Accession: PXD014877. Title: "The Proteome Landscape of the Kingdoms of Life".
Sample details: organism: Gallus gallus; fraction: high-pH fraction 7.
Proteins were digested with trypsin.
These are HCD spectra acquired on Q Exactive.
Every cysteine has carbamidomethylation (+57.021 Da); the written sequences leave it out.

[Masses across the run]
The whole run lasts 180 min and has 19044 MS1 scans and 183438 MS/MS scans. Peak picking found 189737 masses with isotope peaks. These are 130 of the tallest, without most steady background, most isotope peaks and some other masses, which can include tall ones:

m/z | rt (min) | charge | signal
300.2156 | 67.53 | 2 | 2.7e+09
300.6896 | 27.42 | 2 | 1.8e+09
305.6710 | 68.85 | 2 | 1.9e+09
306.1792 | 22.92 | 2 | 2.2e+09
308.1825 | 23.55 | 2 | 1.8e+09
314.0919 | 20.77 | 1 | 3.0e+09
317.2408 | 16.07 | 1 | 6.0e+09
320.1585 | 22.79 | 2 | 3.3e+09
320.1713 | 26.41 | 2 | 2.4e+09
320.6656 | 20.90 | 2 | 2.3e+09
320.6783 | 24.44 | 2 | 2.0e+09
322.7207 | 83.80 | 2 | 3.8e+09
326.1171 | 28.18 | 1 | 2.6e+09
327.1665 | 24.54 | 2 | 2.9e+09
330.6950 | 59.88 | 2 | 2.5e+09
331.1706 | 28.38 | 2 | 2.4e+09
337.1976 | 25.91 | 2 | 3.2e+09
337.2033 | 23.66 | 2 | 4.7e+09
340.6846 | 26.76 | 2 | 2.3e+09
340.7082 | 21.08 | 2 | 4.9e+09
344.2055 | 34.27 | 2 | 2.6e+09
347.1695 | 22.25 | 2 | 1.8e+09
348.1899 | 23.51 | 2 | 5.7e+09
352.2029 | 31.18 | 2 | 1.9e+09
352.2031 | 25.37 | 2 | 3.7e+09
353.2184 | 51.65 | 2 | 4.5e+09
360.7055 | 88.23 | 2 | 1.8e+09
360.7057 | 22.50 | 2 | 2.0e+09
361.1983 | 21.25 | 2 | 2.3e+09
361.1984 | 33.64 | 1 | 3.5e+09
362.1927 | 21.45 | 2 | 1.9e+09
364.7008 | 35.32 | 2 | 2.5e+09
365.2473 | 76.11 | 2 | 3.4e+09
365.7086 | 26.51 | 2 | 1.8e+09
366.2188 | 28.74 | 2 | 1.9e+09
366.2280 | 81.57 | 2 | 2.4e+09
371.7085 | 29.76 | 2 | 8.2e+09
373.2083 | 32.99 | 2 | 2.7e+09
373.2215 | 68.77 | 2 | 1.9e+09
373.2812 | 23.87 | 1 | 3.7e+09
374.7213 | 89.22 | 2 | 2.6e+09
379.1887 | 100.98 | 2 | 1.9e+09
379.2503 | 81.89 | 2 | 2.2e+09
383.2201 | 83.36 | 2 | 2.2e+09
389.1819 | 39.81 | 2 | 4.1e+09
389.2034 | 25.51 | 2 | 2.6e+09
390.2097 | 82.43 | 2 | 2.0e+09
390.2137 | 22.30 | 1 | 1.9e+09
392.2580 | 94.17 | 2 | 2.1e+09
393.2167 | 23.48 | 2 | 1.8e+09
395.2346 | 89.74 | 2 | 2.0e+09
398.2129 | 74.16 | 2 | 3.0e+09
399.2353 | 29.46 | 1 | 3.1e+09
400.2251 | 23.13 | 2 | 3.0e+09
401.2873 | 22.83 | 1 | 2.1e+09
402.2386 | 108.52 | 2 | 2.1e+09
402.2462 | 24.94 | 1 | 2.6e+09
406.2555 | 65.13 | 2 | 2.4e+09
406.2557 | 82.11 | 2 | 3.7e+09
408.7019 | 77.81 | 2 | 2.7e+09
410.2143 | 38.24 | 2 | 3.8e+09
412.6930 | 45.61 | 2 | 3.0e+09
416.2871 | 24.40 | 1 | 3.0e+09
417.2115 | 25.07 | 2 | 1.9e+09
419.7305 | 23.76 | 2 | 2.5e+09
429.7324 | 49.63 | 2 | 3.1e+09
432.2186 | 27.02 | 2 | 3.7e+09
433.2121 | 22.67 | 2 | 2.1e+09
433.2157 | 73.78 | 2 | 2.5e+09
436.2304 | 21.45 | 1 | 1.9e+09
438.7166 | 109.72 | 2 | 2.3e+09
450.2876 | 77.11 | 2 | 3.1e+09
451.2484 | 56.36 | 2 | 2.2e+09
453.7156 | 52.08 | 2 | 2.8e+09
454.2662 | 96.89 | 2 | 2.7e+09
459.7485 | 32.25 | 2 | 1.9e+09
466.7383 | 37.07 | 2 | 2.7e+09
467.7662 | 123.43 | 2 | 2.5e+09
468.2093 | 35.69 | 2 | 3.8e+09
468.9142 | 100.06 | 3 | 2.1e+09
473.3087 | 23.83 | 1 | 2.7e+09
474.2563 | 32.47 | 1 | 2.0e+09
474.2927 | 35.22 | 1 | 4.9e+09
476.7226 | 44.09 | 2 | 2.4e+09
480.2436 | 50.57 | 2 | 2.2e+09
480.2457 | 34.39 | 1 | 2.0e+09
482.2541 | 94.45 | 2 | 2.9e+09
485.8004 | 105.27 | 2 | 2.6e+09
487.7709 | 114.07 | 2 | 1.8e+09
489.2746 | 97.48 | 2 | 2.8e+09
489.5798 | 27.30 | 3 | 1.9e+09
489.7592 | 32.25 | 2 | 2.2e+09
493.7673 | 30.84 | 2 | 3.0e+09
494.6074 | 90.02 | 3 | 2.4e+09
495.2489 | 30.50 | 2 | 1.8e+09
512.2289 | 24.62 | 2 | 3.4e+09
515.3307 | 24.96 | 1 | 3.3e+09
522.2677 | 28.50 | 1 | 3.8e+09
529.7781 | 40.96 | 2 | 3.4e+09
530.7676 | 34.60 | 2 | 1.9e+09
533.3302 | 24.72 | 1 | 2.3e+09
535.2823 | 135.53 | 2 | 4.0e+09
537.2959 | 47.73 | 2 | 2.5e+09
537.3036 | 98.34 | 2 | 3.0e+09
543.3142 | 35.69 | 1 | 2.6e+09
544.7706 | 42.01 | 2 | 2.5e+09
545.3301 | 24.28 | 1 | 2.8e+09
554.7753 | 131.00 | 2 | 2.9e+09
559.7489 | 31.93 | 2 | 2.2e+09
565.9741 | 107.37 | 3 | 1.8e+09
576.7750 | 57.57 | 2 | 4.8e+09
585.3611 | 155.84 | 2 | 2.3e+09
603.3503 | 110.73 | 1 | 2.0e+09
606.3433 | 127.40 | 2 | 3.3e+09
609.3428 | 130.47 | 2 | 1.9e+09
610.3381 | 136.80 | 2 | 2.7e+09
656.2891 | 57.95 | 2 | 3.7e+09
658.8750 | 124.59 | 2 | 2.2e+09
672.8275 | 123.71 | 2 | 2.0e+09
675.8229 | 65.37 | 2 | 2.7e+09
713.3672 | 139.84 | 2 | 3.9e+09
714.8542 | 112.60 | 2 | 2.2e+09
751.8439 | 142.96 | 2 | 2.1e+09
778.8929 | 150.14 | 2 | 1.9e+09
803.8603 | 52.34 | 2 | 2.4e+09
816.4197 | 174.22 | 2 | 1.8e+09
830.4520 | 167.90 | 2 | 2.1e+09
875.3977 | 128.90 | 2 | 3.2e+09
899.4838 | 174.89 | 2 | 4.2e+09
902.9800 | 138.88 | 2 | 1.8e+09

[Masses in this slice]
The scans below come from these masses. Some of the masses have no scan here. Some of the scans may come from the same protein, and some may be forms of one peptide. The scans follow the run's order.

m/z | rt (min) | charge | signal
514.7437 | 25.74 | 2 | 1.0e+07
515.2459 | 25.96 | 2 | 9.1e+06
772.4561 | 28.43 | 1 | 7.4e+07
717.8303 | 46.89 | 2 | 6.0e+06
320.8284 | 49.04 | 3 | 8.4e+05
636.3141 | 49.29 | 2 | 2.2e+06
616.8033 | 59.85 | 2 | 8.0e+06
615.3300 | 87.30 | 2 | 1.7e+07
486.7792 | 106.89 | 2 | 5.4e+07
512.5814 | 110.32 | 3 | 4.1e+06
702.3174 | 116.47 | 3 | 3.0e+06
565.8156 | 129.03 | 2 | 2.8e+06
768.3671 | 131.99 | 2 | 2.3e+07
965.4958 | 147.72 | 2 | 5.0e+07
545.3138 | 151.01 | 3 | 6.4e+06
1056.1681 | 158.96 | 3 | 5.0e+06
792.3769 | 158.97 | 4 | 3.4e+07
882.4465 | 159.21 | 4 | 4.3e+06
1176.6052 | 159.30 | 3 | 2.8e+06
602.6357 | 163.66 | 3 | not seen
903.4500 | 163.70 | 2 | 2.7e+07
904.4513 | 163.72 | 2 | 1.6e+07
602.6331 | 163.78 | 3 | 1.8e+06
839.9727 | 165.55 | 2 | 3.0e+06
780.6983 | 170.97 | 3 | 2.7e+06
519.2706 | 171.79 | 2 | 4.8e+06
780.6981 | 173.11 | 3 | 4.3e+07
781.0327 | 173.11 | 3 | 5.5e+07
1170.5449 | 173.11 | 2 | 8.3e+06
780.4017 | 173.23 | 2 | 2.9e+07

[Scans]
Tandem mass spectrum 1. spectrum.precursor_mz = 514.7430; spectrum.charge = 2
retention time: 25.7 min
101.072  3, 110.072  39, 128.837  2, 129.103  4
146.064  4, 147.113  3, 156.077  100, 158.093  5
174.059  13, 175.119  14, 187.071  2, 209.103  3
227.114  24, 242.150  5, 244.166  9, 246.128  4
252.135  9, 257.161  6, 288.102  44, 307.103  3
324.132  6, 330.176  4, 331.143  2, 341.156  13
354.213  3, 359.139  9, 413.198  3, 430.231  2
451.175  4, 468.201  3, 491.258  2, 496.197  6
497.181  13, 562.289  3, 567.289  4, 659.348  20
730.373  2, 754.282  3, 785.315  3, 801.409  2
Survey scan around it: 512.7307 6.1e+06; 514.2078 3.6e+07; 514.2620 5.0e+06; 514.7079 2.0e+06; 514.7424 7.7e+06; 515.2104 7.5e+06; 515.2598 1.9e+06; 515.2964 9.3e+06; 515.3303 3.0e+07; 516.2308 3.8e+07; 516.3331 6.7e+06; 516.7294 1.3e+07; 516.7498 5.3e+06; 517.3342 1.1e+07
Top candidate: ADQFHGEPK
Assignment confidence: near certain, 99%
Identified fragments: 101.07 imm. Q, 110.07 imm. H, 129.10 y1-H2O, 147.11 y1, 187.07 b2, 244.17 y2, 430.23 y4, 567.29 y5, 785.32 b7

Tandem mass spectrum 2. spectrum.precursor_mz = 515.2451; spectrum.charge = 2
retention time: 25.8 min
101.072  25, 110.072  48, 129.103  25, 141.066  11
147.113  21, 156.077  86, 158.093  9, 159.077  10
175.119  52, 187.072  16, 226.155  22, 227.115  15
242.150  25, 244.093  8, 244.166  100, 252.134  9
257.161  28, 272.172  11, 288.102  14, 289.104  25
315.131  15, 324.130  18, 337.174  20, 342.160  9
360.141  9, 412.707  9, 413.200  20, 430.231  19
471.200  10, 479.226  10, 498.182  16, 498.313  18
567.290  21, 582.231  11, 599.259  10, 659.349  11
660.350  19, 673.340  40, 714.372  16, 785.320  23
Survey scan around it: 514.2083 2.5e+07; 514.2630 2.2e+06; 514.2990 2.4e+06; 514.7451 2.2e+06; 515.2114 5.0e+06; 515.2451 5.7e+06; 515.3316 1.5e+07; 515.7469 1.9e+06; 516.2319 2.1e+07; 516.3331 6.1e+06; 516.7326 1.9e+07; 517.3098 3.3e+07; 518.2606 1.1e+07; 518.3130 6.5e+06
Top candidate: ADQFHGEPK as its M+1 isotope
Assignment confidence: near certain, 99%
Identified fragments: 101.07 imm. Q, 110.07 imm. H, 129.10 y1-H2O, 147.11 y1, 159.08 a2, 187.07 b2, 226.16 y2-H2O, 244.17 y2, 315.13 b3, 324.13 int. HGE, 342.16 int. FHG, 412.71 y7-H2O^2+, 413.20 y4-NH3, 430.23 y4, 471.20 int. FHGE, 479.23 y8^2+, 567.29 y5, 582.23 b5-NH3, 599.26 b5, 785.32 b7

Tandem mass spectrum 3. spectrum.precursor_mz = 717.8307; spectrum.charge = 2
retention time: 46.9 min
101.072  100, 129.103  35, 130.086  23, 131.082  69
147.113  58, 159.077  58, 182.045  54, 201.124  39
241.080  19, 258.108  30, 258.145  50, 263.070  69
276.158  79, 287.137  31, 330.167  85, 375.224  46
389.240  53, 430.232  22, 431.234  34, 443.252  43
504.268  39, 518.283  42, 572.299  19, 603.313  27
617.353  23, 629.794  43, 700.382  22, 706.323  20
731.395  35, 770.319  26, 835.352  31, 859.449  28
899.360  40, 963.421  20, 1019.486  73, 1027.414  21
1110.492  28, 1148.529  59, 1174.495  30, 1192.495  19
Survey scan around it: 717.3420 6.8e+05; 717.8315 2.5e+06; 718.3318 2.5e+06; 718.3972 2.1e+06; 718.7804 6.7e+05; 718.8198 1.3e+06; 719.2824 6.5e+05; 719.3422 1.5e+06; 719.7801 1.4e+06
Top candidate: SAQECQNLEVEK
Assignment confidence: near certain, 99%
Identified fragments: 101.07 imm. Q, 129.10 y1-H2O, 130.09 y1-NH3, 131.08 a2, 147.11 y1, 159.08 b2, 258.11 int. QE, 258.15 y2-H2O, 276.16 y2, 287.14 b3, 375.22 y3, 430.23 y7^2+, 504.27 y4, 617.35 y5, 629.79 y10-H2O^2+, 731.40 y6, 859.45 y7, 1019.49 y8, 1148.53 y9

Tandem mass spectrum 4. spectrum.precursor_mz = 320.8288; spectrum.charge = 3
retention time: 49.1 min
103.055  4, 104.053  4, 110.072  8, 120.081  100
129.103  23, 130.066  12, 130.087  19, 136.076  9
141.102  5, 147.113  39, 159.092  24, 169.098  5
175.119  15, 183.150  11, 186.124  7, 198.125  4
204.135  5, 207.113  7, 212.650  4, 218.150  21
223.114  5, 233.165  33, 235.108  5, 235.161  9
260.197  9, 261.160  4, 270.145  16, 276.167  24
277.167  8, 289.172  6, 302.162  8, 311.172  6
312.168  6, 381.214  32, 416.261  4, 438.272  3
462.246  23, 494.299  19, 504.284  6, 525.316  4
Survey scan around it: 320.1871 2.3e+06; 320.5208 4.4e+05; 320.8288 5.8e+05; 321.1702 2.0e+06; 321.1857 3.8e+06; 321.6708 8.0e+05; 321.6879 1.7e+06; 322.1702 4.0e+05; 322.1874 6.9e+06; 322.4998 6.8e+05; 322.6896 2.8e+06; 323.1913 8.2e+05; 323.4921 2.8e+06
Top candidate: FMEHLQR
Assignment confidence: long shot, 35%
Identified fragments: 104.05 imm. M, 110.07 imm. H, 120.08 imm. F, 175.12 y1, 277.17 y4^2+, 416.26 y3

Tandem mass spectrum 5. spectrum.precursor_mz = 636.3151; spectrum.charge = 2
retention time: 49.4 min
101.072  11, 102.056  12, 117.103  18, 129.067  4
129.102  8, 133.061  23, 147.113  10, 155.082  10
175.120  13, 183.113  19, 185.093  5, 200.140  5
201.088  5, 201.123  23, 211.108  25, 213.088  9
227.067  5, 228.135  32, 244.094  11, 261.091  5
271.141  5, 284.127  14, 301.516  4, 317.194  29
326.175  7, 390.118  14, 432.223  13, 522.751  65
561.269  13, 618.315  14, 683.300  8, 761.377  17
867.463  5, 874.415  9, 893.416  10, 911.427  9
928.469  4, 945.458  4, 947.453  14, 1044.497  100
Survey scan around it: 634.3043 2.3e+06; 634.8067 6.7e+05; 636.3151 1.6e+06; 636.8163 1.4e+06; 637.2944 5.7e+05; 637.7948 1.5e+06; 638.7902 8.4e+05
Top candidate: VQPGESIEDAAR
Assignment confidence: near certain, 99%
Identified fragments: 101.07 imm. Q, 102.06 imm. E, 155.08 int. PG, 175.12 y1, 183.11 int. SI-H2O, 200.14 a2, 201.12 int. SI, 211.11 b2-NH3, 228.14 b2, 284.13 int. PGE, 317.19 y3, 432.22 y4, 522.75 y10^2+, 561.27 y5, 761.38 y7, 947.45 y9, 1044.50 y10

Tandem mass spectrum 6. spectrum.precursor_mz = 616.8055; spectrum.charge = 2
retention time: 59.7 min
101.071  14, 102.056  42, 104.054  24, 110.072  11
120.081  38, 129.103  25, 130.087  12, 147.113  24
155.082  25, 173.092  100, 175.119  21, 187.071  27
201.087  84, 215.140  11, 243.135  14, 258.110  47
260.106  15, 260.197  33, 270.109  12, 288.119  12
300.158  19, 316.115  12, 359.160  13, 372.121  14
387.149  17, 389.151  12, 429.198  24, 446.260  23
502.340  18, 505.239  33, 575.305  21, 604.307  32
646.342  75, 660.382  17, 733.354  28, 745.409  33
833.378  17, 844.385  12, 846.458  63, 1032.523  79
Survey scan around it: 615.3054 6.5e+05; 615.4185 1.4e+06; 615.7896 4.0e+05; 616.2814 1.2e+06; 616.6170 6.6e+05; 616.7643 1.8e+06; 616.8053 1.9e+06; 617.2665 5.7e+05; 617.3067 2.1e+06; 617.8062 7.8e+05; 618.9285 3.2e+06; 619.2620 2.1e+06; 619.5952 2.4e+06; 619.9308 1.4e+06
Top candidate: AEGETVAEADLK
Assignment confidence: near certain, 99%
Identified fragments: 102.06 imm. E, 129.10 y1-H2O, 130.09 y1-NH3, 147.11 y1, 173.09 a2, 187.07 int. EG, 201.09 b2, 258.11 b3, 260.20 y2, 270.11 int. GET-H2O, 288.12 int. GET, 300.16 int. VAE, 316.12 int. EGE, 359.16 a4, 387.15 b4, 429.20 int. EADL, 446.26 y4, 575.31 y5, 646.34 y6, 745.41 y7, 846.46 y8, 1032.52 y10

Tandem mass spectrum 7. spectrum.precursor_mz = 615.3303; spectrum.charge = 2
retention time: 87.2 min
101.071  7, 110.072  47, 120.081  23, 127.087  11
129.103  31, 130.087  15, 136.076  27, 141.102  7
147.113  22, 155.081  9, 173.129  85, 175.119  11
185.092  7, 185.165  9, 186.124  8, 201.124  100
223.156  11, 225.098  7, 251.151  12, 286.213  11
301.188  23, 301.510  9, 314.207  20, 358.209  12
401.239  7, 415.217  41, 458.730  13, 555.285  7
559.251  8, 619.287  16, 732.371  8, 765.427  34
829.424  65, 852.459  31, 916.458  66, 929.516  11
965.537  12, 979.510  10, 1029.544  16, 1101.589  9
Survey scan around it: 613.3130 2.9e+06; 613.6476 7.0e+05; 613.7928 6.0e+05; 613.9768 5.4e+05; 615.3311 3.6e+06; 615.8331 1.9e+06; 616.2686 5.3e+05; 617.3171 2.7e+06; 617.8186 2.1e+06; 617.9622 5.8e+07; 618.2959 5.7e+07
Top candidate: SLISPINM[Oxidation]PNK
Assignment confidence: near certain, 99%
Identified fragments: 129.10 y1-H2O, 130.09 y1-NH3, 147.11 y1, 173.13 a2, 185.09 int. SP, 201.12 b2, 286.21 a3, 314.21 b3, 358.21 y3, 401.24 b4, 415.22 y7^2+, 458.73 y8^2+, 555.29 y5-CH4SO, 619.29 y5, 732.37 y6, 765.43 y7-CH4SO, 829.42 y7, 852.46 y8-CH4SO, 916.46 y8, 965.54 y9-CH4SO, 1029.54 y9

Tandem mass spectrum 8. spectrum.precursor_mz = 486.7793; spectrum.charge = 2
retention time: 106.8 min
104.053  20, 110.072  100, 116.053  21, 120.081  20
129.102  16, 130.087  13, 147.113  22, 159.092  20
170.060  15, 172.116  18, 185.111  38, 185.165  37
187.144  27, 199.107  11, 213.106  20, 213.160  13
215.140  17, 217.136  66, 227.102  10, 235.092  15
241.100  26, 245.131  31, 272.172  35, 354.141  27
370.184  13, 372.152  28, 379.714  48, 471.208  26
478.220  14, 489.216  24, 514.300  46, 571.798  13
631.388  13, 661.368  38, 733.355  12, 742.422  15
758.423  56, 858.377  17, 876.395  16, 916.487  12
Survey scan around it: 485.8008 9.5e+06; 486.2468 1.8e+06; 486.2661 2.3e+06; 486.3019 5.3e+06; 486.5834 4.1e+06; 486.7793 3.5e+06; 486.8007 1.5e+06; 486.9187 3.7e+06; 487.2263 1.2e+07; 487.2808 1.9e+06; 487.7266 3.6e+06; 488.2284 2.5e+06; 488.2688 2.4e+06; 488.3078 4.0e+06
Top candidate: LTPFLEPR
Assignment confidence: likely, 70%
Identified fragments: 120.08 imm. F, 187.14 a2, 215.14 b2, 272.17 y2, 379.71 y6^2+, 514.30 y4, 661.37 y5, 758.42 y6

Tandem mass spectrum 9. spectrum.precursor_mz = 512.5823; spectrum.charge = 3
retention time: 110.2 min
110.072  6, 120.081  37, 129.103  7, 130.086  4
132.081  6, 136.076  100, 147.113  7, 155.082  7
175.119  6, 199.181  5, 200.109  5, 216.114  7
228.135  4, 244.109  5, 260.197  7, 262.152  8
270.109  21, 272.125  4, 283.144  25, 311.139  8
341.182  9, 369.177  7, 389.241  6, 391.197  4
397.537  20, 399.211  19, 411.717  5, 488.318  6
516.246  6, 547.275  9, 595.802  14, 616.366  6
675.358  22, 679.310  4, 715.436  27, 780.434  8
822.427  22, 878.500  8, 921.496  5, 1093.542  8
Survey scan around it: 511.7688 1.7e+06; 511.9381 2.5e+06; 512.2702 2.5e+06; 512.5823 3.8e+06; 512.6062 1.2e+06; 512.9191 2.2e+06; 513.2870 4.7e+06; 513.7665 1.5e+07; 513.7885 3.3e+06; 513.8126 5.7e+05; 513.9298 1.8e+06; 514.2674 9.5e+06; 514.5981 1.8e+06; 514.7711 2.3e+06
Top candidate: [Gln->pyro-Glu]-QAYPGDVFYLHSR
Assignment confidence: near certain, 99%
Identified fragments: 110.07 imm. H, 120.08 imm. F, 136.08 imm. Y, 155.08 a2, 175.12 y1, 200.11 y3^2+, 262.15 y2, 270.11 int. PGD, 272.13 int. GDV, 369.18 int. PGDV, 397.54 y10^3+, 399.21 y3, 411.72 y6^2+, 516.25 int. PGDVF, 547.28 y9^2+, 595.80 y10^2+, 675.36 y5, 679.31 int. PGDVFY, 822.43 y6, 921.50 y7, 1093.54 y9
Probable co-eluting peptide: FYVQVLEK/2 at m/z 513.29, with 147.11 y1, 311.14 b2, 389.24 y3, 616.37 y5, 715.44 y6, 878.50 y7

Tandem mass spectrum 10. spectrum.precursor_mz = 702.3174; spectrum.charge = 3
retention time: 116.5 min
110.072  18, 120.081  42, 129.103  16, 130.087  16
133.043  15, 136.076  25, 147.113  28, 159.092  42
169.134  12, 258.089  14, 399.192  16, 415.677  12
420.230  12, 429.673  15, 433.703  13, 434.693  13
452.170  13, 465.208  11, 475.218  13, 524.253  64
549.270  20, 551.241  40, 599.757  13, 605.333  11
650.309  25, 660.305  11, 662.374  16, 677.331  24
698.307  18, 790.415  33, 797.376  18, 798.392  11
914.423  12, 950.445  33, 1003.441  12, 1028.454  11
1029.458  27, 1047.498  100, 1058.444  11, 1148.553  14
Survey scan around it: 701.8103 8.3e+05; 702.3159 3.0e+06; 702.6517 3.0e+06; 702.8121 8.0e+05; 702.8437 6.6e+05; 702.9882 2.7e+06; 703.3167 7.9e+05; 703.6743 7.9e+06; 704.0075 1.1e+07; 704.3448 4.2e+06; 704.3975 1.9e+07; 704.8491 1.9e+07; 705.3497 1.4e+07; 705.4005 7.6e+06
Top candidate: VPCGHVFCTPCLQECLK
Assignment confidence: near certain, 99%
Identified fragments: 110.07 imm. H, 120.08 imm. F, 129.10 y1-H2O, 130.09 y1-NH3, 133.04 imm. C(cam), 147.11 y1, 169.13 a2, 258.09 int. PC, 399.19 b7^2+, 420.23 y3, 452.17 int. PCGH, 524.25 y8^2+, 549.27 y4, 551.24 b5, 650.31 b6, 660.31 y5-NH3, 677.33 y5, 698.31 int. PCGHVF, 790.42 y6, 797.38 b7, 950.45 y7, 1003.44 y16^2+, 1047.50 y8, 1148.55 y9

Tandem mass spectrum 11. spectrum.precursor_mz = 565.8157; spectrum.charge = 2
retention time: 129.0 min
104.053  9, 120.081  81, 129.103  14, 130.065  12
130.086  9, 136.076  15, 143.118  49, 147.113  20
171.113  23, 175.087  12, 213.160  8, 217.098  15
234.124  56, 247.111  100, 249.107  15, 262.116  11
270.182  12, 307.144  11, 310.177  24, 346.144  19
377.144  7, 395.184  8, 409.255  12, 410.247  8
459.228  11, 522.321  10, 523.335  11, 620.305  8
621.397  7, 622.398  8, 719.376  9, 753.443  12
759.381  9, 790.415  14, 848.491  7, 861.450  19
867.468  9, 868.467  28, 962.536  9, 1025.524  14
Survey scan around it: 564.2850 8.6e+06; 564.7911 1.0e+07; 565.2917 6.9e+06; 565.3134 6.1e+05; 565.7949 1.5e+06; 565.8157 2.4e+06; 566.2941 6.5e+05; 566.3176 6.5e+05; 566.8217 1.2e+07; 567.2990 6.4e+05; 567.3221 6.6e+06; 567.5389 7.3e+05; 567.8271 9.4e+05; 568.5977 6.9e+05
Top candidate: GLVAAVEALCK
Assignment confidence: near certain, 99%
Identified fragments: 129.10 y1-H2O, 130.09 y1-NH3, 143.12 a2, 147.11 y1, 171.11 b2, 270.18 b3, 307.14 y2, 620.31 y5, 719.38 y6, 790.42 y7, 861.45 y8

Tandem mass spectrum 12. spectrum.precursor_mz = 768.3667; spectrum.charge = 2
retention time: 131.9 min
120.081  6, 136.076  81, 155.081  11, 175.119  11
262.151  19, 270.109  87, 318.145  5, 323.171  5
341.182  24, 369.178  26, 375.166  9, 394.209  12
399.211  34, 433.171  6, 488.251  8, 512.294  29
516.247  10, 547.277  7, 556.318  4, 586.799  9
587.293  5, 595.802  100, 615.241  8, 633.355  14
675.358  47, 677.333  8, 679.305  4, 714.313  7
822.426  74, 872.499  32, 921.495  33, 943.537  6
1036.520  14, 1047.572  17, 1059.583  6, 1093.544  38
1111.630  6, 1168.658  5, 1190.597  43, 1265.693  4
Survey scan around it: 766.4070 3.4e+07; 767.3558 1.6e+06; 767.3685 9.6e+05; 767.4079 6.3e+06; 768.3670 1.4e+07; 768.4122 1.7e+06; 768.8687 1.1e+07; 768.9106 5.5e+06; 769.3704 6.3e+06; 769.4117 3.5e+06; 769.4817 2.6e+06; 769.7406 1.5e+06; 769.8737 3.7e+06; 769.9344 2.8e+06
The same neutral mass as scan 9, at another charge, but 22 min later. Recurring here: scan 9's y2, y3, y5, y6, y7, y9, y9^2+ and y10^2+.
Top candidate: [Gln->pyro-Glu]-QAYPGDVFYLHSR
Assignment confidence: near certain, 99%
Identified fragments: 120.08 imm. F, 136.08 imm. Y, 155.08 a2, 175.12 y1, 262.15 y2, 270.11 int. PGD, 318.15 a3, 369.18 int. PGDV, 399.21 y3, 433.17 int. YPGD, 512.29 y4, 516.25 int. PGDVF, 547.28 y9^2+, 586.80 y10-H2O^2+, 587.29 y10-NH3^2+, 595.80 y10^2+, 615.24 b6, 675.36 y5, 677.33 y11^2+, 679.31 int. PGDVFY, 714.31 b7, 822.43 y6, 921.50 y7, 1036.52 y8, 1093.54 y9, 1190.60 y10

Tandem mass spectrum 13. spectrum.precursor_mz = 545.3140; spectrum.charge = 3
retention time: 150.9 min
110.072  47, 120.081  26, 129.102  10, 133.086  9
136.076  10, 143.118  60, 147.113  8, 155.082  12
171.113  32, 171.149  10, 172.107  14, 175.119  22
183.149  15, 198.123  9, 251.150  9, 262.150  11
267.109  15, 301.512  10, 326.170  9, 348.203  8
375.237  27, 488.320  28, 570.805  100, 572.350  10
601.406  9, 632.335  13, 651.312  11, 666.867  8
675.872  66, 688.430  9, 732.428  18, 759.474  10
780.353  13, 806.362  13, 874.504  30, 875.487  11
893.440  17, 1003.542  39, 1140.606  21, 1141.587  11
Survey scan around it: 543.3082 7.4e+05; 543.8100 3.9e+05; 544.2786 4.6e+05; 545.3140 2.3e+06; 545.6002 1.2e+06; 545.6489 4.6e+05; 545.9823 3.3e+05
Top candidate: GLIPIHEDASLLISR
Assignment confidence: near certain, 99%
Identified fragments: 110.07 imm. H, 143.12 a2, 171.11 b2, 175.12 y1, 251.15 int. IH, 262.15 y2, 267.11 int. HE, 348.20 int. PIH, 375.24 y3, 488.32 y4, 570.81 y10^2+, 601.41 y5, 666.87 y12-H2O^2+, 675.87 y12^2+, 688.43 y6, 732.43 y13^2+, 759.47 y7, 874.50 y8, 1003.54 y9, 1140.61 y10

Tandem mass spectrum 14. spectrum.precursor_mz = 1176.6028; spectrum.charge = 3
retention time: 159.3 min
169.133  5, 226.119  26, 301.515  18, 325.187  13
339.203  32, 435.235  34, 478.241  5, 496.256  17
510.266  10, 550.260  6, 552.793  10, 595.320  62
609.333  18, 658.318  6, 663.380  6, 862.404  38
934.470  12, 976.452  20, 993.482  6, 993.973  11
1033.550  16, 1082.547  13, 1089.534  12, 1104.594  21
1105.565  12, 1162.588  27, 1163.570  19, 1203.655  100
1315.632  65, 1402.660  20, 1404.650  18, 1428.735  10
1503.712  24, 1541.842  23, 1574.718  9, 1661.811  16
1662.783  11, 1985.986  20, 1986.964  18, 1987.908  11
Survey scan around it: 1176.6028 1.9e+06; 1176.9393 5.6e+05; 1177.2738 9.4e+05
Top candidate: SAHSLVPNQVAVPQLPVQSATSPELNPSQDPYR as its M+1 isotope
Assignment confidence: near certain, 99%
Identified fragments: 226.12 int. PQ, 325.19 int. VPQ, 339.20 int. PQL, 435.24 y3, 478.24 b5-H2O, 496.26 b5, 510.27 int. PNQVA, 550.26 y4, 552.79 b11^2+, 595.32 b6, 609.33 int. PNQVAV, 658.32 y11^2+, 663.38 int. PQLPVQ, 862.40 y7, 934.47 b9, 976.45 y8, 993.48 y18^2+, 1033.55 b10, 1089.53 y9, 1104.59 b11, 1162.59 y21^2+, 1203.66 b12, 1315.63 y11, 1402.66 y12, 1503.71 y13, 1541.84 b15, 1985.99 y18

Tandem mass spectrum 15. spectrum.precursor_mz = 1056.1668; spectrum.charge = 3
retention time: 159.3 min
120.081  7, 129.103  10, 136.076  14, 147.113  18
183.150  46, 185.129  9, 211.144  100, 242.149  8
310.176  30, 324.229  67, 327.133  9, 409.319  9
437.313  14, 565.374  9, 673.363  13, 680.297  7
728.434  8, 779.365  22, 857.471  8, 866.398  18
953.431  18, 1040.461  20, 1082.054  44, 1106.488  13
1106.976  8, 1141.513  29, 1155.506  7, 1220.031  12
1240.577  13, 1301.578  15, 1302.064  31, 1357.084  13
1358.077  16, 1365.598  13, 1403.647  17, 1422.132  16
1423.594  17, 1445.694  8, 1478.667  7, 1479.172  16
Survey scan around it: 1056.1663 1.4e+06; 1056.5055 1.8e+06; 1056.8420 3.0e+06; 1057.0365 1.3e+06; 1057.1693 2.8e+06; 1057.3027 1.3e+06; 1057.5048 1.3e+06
Top candidate: ALEPYVTEMAQGSISSVYVTSSSGSTSNGTR
Assignment confidence: very likely, 90%
Identified fragments: 136.08 imm. Y, 185.13 b2, 673.36 b6, 779.37 y8, 866.40 y9, 953.43 y10, 1040.46 y11, 1141.51 y12, 1240.58 y13, 1403.65 y14

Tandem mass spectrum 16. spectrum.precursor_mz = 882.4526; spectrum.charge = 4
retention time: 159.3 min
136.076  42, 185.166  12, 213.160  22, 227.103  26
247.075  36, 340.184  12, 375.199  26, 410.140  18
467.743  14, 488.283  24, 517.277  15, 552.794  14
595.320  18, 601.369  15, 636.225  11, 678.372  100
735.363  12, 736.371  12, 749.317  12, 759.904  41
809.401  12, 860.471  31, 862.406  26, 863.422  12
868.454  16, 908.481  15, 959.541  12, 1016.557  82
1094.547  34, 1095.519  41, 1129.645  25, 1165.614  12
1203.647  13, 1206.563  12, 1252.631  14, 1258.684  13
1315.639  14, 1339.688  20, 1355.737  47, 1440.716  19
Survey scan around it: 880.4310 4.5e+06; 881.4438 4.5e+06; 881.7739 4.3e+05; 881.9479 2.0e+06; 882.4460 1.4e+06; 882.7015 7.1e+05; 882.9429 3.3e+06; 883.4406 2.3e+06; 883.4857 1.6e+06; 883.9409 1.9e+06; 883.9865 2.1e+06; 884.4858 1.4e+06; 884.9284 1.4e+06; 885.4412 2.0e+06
Top candidate: SAHSLVPNQVAVPQLPVQSATSPELNPSQDPYR
Assignment confidence: toss-up, 60%
Identified fragments: 136.08 imm. Y, 467.74 b9^2+, 517.28 b10^2+, 552.79 b11^2+, 595.32 b6, 860.47 b17-H2O^2+, 862.41 y7, 1203.65 b12, 1315.64 y11
Probable co-eluting peptide: MDYPEIGVCVIINNK/2 at m/z 882.94, with 247.08 b2, 375.20 y3, 410.14 b3, 488.28 y4, 601.37 y5, 749.32 b6, 959.54 y8, 1016.56 y9, 1129.65 y10, 1258.68 y11, 1355.74 y12

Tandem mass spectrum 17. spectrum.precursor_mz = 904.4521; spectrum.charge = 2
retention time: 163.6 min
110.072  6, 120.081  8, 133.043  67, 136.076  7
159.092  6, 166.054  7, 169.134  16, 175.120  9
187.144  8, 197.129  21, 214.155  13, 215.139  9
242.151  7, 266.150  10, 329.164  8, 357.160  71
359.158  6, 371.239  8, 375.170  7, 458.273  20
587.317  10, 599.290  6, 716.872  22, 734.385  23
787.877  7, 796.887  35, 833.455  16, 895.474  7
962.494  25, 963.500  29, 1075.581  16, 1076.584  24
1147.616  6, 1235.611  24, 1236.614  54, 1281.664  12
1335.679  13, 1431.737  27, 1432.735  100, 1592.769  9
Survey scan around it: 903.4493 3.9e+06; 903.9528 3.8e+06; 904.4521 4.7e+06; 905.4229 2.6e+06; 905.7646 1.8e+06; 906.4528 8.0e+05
Top candidate: LTCPVCLEVFESPVR as its M+2 isotope
Assignment confidence: near certain, 99%
Identified fragments: 120.08 imm. F, 133.04 imm. C(cam), 175.12 y1, 187.14 a2, 197.13 b2-H2O, 215.14 b2, 357.16 b3-H2O, 371.24 y3, 375.17 b3, 458.27 y4, 587.32 y5, 599.29 int. PVCLE, 734.39 y6, 787.88 y13-NH3^2+, 833.46 y7, 962.49 y8, 963.50 y8 M+1, 1075.58 y9, 1076.58 y9 M+1, 1235.61 y10, 1236.61 y10 M+1, 1431.74 y12, 1432.74 y12 M+1

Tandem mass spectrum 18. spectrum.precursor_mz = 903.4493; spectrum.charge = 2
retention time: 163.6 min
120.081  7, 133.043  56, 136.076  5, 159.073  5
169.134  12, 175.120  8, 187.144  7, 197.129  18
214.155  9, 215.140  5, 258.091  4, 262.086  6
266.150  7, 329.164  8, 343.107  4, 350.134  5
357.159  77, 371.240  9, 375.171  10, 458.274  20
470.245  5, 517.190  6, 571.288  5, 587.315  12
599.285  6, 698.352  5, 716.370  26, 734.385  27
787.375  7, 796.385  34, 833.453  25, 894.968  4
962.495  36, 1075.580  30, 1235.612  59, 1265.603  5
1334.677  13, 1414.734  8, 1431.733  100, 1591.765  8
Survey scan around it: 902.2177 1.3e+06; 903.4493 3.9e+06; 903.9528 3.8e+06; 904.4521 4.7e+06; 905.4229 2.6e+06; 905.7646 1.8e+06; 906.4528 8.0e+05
Top candidate: LTCPVCLEVFESPVR
Assignment confidence: near certain, 99%
Identified fragments: 120.08 imm. F, 133.04 imm. C(cam), 175.12 y1, 187.14 a2, 197.13 b2-H2O, 215.14 b2, 258.09 int. CP, 262.09 int. TC, 357.16 b3-H2O, 371.24 y3, 375.17 b3, 458.27 y4, 470.25 int. PVCL, 517.19 int. CPVC, 571.29 b5, 587.32 y5, 599.29 int. PVCLE, 698.35 int. PVCLEV, 716.37 y12^2+, 734.39 y6, 787.38 y13-H2O^2+, 796.39 y13^2+, 833.45 y7, 962.50 y8, 1075.58 y9, 1235.61 y10, 1334.68 y11, 1431.73 y12, 1591.77 y13

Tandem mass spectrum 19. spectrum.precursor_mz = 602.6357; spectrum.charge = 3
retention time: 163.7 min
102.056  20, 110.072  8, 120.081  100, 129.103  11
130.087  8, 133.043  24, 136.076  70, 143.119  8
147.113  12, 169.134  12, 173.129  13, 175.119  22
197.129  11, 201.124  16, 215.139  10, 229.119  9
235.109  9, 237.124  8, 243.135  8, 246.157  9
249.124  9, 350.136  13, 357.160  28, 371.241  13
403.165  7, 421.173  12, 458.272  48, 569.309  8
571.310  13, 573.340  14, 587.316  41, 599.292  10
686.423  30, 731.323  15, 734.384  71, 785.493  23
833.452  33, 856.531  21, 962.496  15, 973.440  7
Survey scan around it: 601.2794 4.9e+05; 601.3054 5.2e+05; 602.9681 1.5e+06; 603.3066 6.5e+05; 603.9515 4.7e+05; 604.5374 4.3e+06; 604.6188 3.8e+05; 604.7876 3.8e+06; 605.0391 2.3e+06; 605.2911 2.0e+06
Same neutral mass as scan 18, at another charge and at about the same time. Recurring here: scan 18's b2, y1, y3, y4, y5, y6, y7 and y8.
Top candidate: LTCPVCLEVFESPVR
Assignment confidence: near certain, 99%
Identified fragments: 102.06 imm. E, 120.08 imm. F, 133.04 imm. C(cam), 175.12 y1, 197.13 b2-H2O, 201.12 int. EV-CO, 215.14 b2, 229.12 int. EV, 243.14 int. LE, 357.16 b3-H2O, 371.24 y3, 403.17 int. CLE, 458.27 y4, 569.31 y5-H2O, 587.32 y5, 731.32 b6, 734.38 y6, 833.45 y7, 962.50 y8
Probable co-eluting peptide: DAYAVLLDAVR/2 at m/z 603.33, with 350.14 b3, 421.17 b4, 573.34 y5, 686.42 y6, 785.49 y7, 856.53 y8

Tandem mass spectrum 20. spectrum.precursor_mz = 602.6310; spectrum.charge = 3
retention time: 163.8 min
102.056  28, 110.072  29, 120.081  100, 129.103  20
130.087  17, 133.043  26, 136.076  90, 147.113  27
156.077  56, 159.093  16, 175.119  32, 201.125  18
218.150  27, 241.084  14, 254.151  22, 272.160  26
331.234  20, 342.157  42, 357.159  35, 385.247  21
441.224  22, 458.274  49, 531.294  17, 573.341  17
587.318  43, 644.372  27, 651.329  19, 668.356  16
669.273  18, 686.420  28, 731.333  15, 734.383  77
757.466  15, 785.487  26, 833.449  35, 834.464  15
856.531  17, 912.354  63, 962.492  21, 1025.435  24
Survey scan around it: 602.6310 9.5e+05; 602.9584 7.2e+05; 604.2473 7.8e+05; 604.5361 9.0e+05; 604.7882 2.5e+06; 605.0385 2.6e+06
The same neutral mass as scan 18, in a different charge state and at about the same time. Shared peaks include that scan's y1, y4, y5, y6, y7 and y8.
Top candidate: LTCPVCLEVFESPVR
Assignment confidence: very likely, 90%
Identified fragments: 102.06 imm. E, 120.08 imm. F, 133.04 imm. C(cam), 175.12 y1, 357.16 b3-H2O, 458.27 y4, 587.32 y5, 731.33 b6, 734.38 y6, 833.45 y7, 962.49 y8
Probable co-eluting peptide: DAYAVLLDAVR/2 at m/z 603.33, with 573.34 y5, 686.42 y6, 785.49 y7, 856.53 y8

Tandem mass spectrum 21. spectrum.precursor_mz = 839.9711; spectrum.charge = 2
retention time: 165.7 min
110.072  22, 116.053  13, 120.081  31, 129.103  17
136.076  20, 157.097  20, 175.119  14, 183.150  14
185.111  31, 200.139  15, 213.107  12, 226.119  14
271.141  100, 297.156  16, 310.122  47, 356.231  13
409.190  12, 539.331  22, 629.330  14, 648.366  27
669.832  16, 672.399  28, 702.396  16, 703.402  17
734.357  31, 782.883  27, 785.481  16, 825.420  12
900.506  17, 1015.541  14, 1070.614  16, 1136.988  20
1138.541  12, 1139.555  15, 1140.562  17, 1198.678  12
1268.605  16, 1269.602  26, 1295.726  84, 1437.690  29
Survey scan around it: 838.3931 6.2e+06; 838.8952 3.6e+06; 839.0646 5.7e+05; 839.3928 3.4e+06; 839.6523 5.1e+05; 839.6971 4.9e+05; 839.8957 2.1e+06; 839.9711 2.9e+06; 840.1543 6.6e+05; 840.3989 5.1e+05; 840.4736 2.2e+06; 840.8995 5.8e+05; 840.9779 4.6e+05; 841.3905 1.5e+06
Top candidate: unidentified

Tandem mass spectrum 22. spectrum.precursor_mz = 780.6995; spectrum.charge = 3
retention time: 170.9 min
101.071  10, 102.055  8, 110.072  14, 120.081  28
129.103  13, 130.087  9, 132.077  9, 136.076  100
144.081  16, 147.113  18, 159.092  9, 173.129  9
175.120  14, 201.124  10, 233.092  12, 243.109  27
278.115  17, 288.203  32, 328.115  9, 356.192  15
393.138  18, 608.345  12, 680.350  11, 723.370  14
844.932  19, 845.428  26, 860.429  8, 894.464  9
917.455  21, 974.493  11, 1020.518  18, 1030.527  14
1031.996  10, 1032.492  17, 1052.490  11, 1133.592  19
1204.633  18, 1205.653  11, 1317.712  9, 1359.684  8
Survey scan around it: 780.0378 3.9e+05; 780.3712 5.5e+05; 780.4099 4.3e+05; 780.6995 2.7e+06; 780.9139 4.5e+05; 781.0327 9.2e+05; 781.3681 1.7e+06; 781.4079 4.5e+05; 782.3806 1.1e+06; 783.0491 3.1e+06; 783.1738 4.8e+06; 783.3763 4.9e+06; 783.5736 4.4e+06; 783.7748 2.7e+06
Top candidate: YNDCVESLSELLGHDSFQVK
Assignment confidence: near certain, 99%
Identified fragments: 101.07 imm. Q, 102.06 imm. E, 110.07 imm. H, 120.08 imm. F, 129.10 y1-H2O, 130.09 y1-NH3, 136.08 imm. Y, 147.11 y1, 173.13 int. SL-CO, 201.12 int. SL, 278.12 b2, 393.14 b3, 608.35 y5, 680.35 y12^2+, 723.37 y6, 844.93 y15^2+, 845.43 y15^2+ M+1, 860.43 y7, 894.46 y16^2+, 917.46 y8, 974.49 y17^2+, 1030.53 y9, 1032.00 y18^2+, 1032.49 y18^2+ M+1, 1359.68 y12

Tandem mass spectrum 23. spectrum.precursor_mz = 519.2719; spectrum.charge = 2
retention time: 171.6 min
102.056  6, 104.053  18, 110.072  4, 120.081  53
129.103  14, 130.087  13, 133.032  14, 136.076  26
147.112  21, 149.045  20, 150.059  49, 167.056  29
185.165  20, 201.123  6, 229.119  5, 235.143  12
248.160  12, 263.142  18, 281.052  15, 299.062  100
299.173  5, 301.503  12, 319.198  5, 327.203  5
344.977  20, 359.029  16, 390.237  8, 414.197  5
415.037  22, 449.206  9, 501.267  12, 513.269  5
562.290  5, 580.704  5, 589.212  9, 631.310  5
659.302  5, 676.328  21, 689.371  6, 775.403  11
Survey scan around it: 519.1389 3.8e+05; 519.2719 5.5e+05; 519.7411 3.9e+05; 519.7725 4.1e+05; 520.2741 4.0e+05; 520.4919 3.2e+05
Top candidate: VYDALNVLM
Assignment confidence: near certain, 99%
Identified fragments: 104.05 imm. M, 136.08 imm. Y, 150.06 y1, 235.14 a2, 263.14 b2, 299.17 int. ALN, 327.20 int. LNV, 414.20 int. DALN, 449.21 b4, 562.29 b5, 659.30 b6-NH3, 676.33 b6, 775.40 b7

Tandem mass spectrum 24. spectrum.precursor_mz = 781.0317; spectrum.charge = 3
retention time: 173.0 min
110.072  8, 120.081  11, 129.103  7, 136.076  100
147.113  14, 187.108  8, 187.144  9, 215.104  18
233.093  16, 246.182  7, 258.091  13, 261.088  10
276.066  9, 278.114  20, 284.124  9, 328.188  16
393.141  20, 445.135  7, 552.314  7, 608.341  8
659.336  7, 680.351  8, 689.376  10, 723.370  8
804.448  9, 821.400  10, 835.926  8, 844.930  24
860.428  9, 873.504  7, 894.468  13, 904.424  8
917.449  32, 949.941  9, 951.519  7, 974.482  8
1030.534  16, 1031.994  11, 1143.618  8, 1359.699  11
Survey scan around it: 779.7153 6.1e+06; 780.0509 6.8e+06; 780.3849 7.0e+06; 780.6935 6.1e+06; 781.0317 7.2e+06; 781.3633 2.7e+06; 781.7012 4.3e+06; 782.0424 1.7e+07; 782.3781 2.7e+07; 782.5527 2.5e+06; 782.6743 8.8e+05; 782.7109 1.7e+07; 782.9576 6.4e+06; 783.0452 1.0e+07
Top candidate: YNDCVESLSELLGHDSFQVK as its M+1 isotope
Assignment confidence: near certain, 99%
Identified fragments: 110.07 imm. H, 120.08 imm. F, 129.10 y1-H2O, 136.08 imm. Y, 147.11 y1, 246.18 y2, 261.09 b2-NH3, 276.07 int. DC, 278.11 b2, 393.14 b3, 608.34 y5, 680.35 y12^2+, 723.37 y6, 835.93 y15-H2O^2+, 844.93 y15^2+, 860.43 y7, 894.47 y16^2+, 917.45 y8, 974.48 y17^2+, 1030.53 y9, 1031.99 y18^2+, 1143.62 y10, 1359.70 y12

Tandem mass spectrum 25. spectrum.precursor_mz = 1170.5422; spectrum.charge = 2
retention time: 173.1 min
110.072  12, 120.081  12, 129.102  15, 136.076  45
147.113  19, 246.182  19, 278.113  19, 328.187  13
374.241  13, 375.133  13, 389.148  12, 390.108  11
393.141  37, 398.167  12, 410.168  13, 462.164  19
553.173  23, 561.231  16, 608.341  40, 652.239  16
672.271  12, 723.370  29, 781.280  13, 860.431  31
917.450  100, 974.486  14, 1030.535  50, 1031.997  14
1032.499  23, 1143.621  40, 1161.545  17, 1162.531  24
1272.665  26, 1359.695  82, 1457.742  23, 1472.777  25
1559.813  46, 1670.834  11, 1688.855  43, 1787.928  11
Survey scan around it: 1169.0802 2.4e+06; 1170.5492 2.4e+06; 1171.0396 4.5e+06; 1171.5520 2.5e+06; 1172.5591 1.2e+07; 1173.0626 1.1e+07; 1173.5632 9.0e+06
Same neutral mass as scan 22, at another charge, but 2 min later. Recurring here: scan 22's y5, y6, y7, y8, y9, y12, y17^2+ and y18^2+.
Top candidate: YNDCVESLSELLGHDSFQVK
Assignment confidence: near certain, 99%
Identified fragments: 110.07 imm. H, 120.08 imm. F, 129.10 y1-H2O, 136.08 imm. Y, 147.11 y1, 246.18 y2, 278.11 b2, 374.24 y3, 375.13 b3-H2O, 389.15 int. CVE, 390.11 int. NDC, 393.14 b3, 553.17 b4, 608.34 y5, 652.24 b5, 723.37 y6, 781.28 b6, 860.43 y7, 917.45 y8, 974.49 y17^2+, 1030.54 y9, 1032.00 y18^2+, 1032.50 y18^2+ M+1, 1143.62 y10, 1161.55 prec-H2O^2+, 1272.67 y11, 1359.70 y12, 1472.78 y13, 1559.81 y14, 1670.83 y15-H2O, 1688.86 y15, 1787.93 y16

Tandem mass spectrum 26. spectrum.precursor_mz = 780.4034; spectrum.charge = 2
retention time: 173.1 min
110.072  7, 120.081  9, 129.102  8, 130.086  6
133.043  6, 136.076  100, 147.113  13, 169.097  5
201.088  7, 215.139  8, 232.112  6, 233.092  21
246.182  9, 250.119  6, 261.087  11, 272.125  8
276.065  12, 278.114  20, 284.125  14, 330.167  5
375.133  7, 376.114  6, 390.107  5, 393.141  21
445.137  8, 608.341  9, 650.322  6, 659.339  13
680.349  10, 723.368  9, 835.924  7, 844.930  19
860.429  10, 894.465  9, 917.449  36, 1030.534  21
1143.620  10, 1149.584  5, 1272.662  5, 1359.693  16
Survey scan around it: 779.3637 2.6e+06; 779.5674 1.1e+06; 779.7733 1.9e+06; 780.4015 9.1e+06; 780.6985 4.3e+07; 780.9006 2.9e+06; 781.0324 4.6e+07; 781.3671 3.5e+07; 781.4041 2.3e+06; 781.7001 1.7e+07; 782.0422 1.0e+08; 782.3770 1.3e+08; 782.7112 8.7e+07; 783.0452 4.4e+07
Compared with scan 25, the neutral mass is about 780.28 Da lighter. Shared peaks include that scan's y5, y6, y7, y8, y9, y10, y11 and y12.
Top candidate: SLSELLGHDSFQVK
Assignment confidence: near certain, 99%
Identified fragments: 110.07 imm. H, 120.08 imm. F, 129.10 y1-H2O, 130.09 y1-NH3, 147.11 y1, 246.18 y2, 330.17 int. LSE, 608.34 y5, 680.35 y12^2+, 723.37 y6, 860.43 y7, 917.45 y8, 1030.53 y9, 1143.62 y10, 1272.66 y11, 1359.69 y12

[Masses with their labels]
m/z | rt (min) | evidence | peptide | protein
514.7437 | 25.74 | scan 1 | ADQFHGEPK | NUDT1
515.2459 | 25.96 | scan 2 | ADQFHGEPK as its M+1 isotope | NUDT1
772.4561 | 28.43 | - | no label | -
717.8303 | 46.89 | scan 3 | SAQECQNLEVEK | TFDP3
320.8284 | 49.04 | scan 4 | FMEHLQR (only a guess) | E3 ubiquitin-protein ligase RNF114 (Q5ZM24), if the peptide is right
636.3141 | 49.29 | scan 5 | VQPGESIEDAAR | NUDT1
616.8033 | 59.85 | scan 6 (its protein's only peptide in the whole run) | AEGETVAEADLK | GPATCH3 (rests on one peptide)
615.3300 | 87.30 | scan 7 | SLISPINM[Oxidation]PNK | NOC4L
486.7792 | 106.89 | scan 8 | LTPFLEPR (uncertain) | INTS13, if the peptide is right
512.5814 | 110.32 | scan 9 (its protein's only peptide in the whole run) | [Gln->pyro-Glu]-QAYPGDVFYLHSR | ATP5F1A (rests on one peptide)
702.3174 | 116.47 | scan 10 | VPCGHVFCTPCLQECLK | E3 ubiquitin-protein ligase RNF114 (Q5ZM24)
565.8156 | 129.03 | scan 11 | GLVAAVEALCK | INTS13
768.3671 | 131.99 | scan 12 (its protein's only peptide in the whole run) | [Gln->pyro-Glu]-QAYPGDVFYLHSR | ATP5F1A (rests on one peptide)
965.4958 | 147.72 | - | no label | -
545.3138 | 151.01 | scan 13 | GLIPIHEDASLLISR | NOC4L
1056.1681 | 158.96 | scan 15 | ALEPYVTEMAQGSISSVYVTSSSGSTSNGTR | TFDP3
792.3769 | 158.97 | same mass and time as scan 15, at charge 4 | ALEPYVTEMAQGSISSVYVTSSSGSTSNGTR | TFDP3
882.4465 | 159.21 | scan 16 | SAHSLVPNQVAVPQLPVQSATSPELNPSQDPYR (uncertain) | Transcription factor 4 (A0A8V0YCN1), if the peptide is right
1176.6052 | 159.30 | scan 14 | SAHSLVPNQVAVPQLPVQSATSPELNPSQDPYR as its M+1 isotope | Transcription factor 4 (A0A8V0YCN1)
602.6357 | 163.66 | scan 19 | LTCPVCLEVFESPVR | E3 ubiquitin-protein ligase RNF114 (Q5ZM24)
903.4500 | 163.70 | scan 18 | LTCPVCLEVFESPVR | E3 ubiquitin-protein ligase RNF114 (Q5ZM24)
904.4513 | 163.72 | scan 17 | LTCPVCLEVFESPVR as its M+2 isotope | E3 ubiquitin-protein ligase RNF114 (Q5ZM24)
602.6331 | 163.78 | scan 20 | LTCPVCLEVFESPVR | E3 ubiquitin-protein ligase RNF114 (Q5ZM24)
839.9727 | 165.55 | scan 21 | no label | -
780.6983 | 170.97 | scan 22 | YNDCVESLSELLGHDSFQVK | NOC4L
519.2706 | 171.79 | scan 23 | VYDALNVLM | TFDP3 (or a close relative)
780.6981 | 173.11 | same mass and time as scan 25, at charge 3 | YNDCVESLSELLGHDSFQVK | NOC4L
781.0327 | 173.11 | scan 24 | YNDCVESLSELLGHDSFQVK as its M+1 isotope | NOC4L
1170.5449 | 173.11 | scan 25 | YNDCVESLSELLGHDSFQVK | NOC4L
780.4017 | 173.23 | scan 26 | SLSELLGHDSFQVK | NOC4L

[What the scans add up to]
- Scans 1, 2 and 5: 2 peptides of Oxidized purine nucleoside triphosphate hydrolase (NUDT1, F7BGT1). These scans cover residues 39-50 and 88-96 of its 156 residues.
- Scans 3, 15 and 23: 3 peptides of Transcription factor (TFDP3, A0A8V0YW23). These scans cover residues 189-197, 218-229 and 349-379 of its 431 residues. 1 of the peptides could also come from a close relative.
- Scans 7, 13, 22, 24, 25 and 26: 4 peptides of Nucleolar complex protein 4 homolog (NOC4L, Q5ZJC7). These scans cover residues 88-107, 148-162 and 205-215 of its 508 residues.
- Scans 10, 17, 18, 19 and 20: 2 peptides of E3 ubiquitin-protein ligase RNF114 (RCJMB04_3f23, Q5ZM24). These scans cover residues 24-55 of its 225 residues. Scan 4 may belong here too.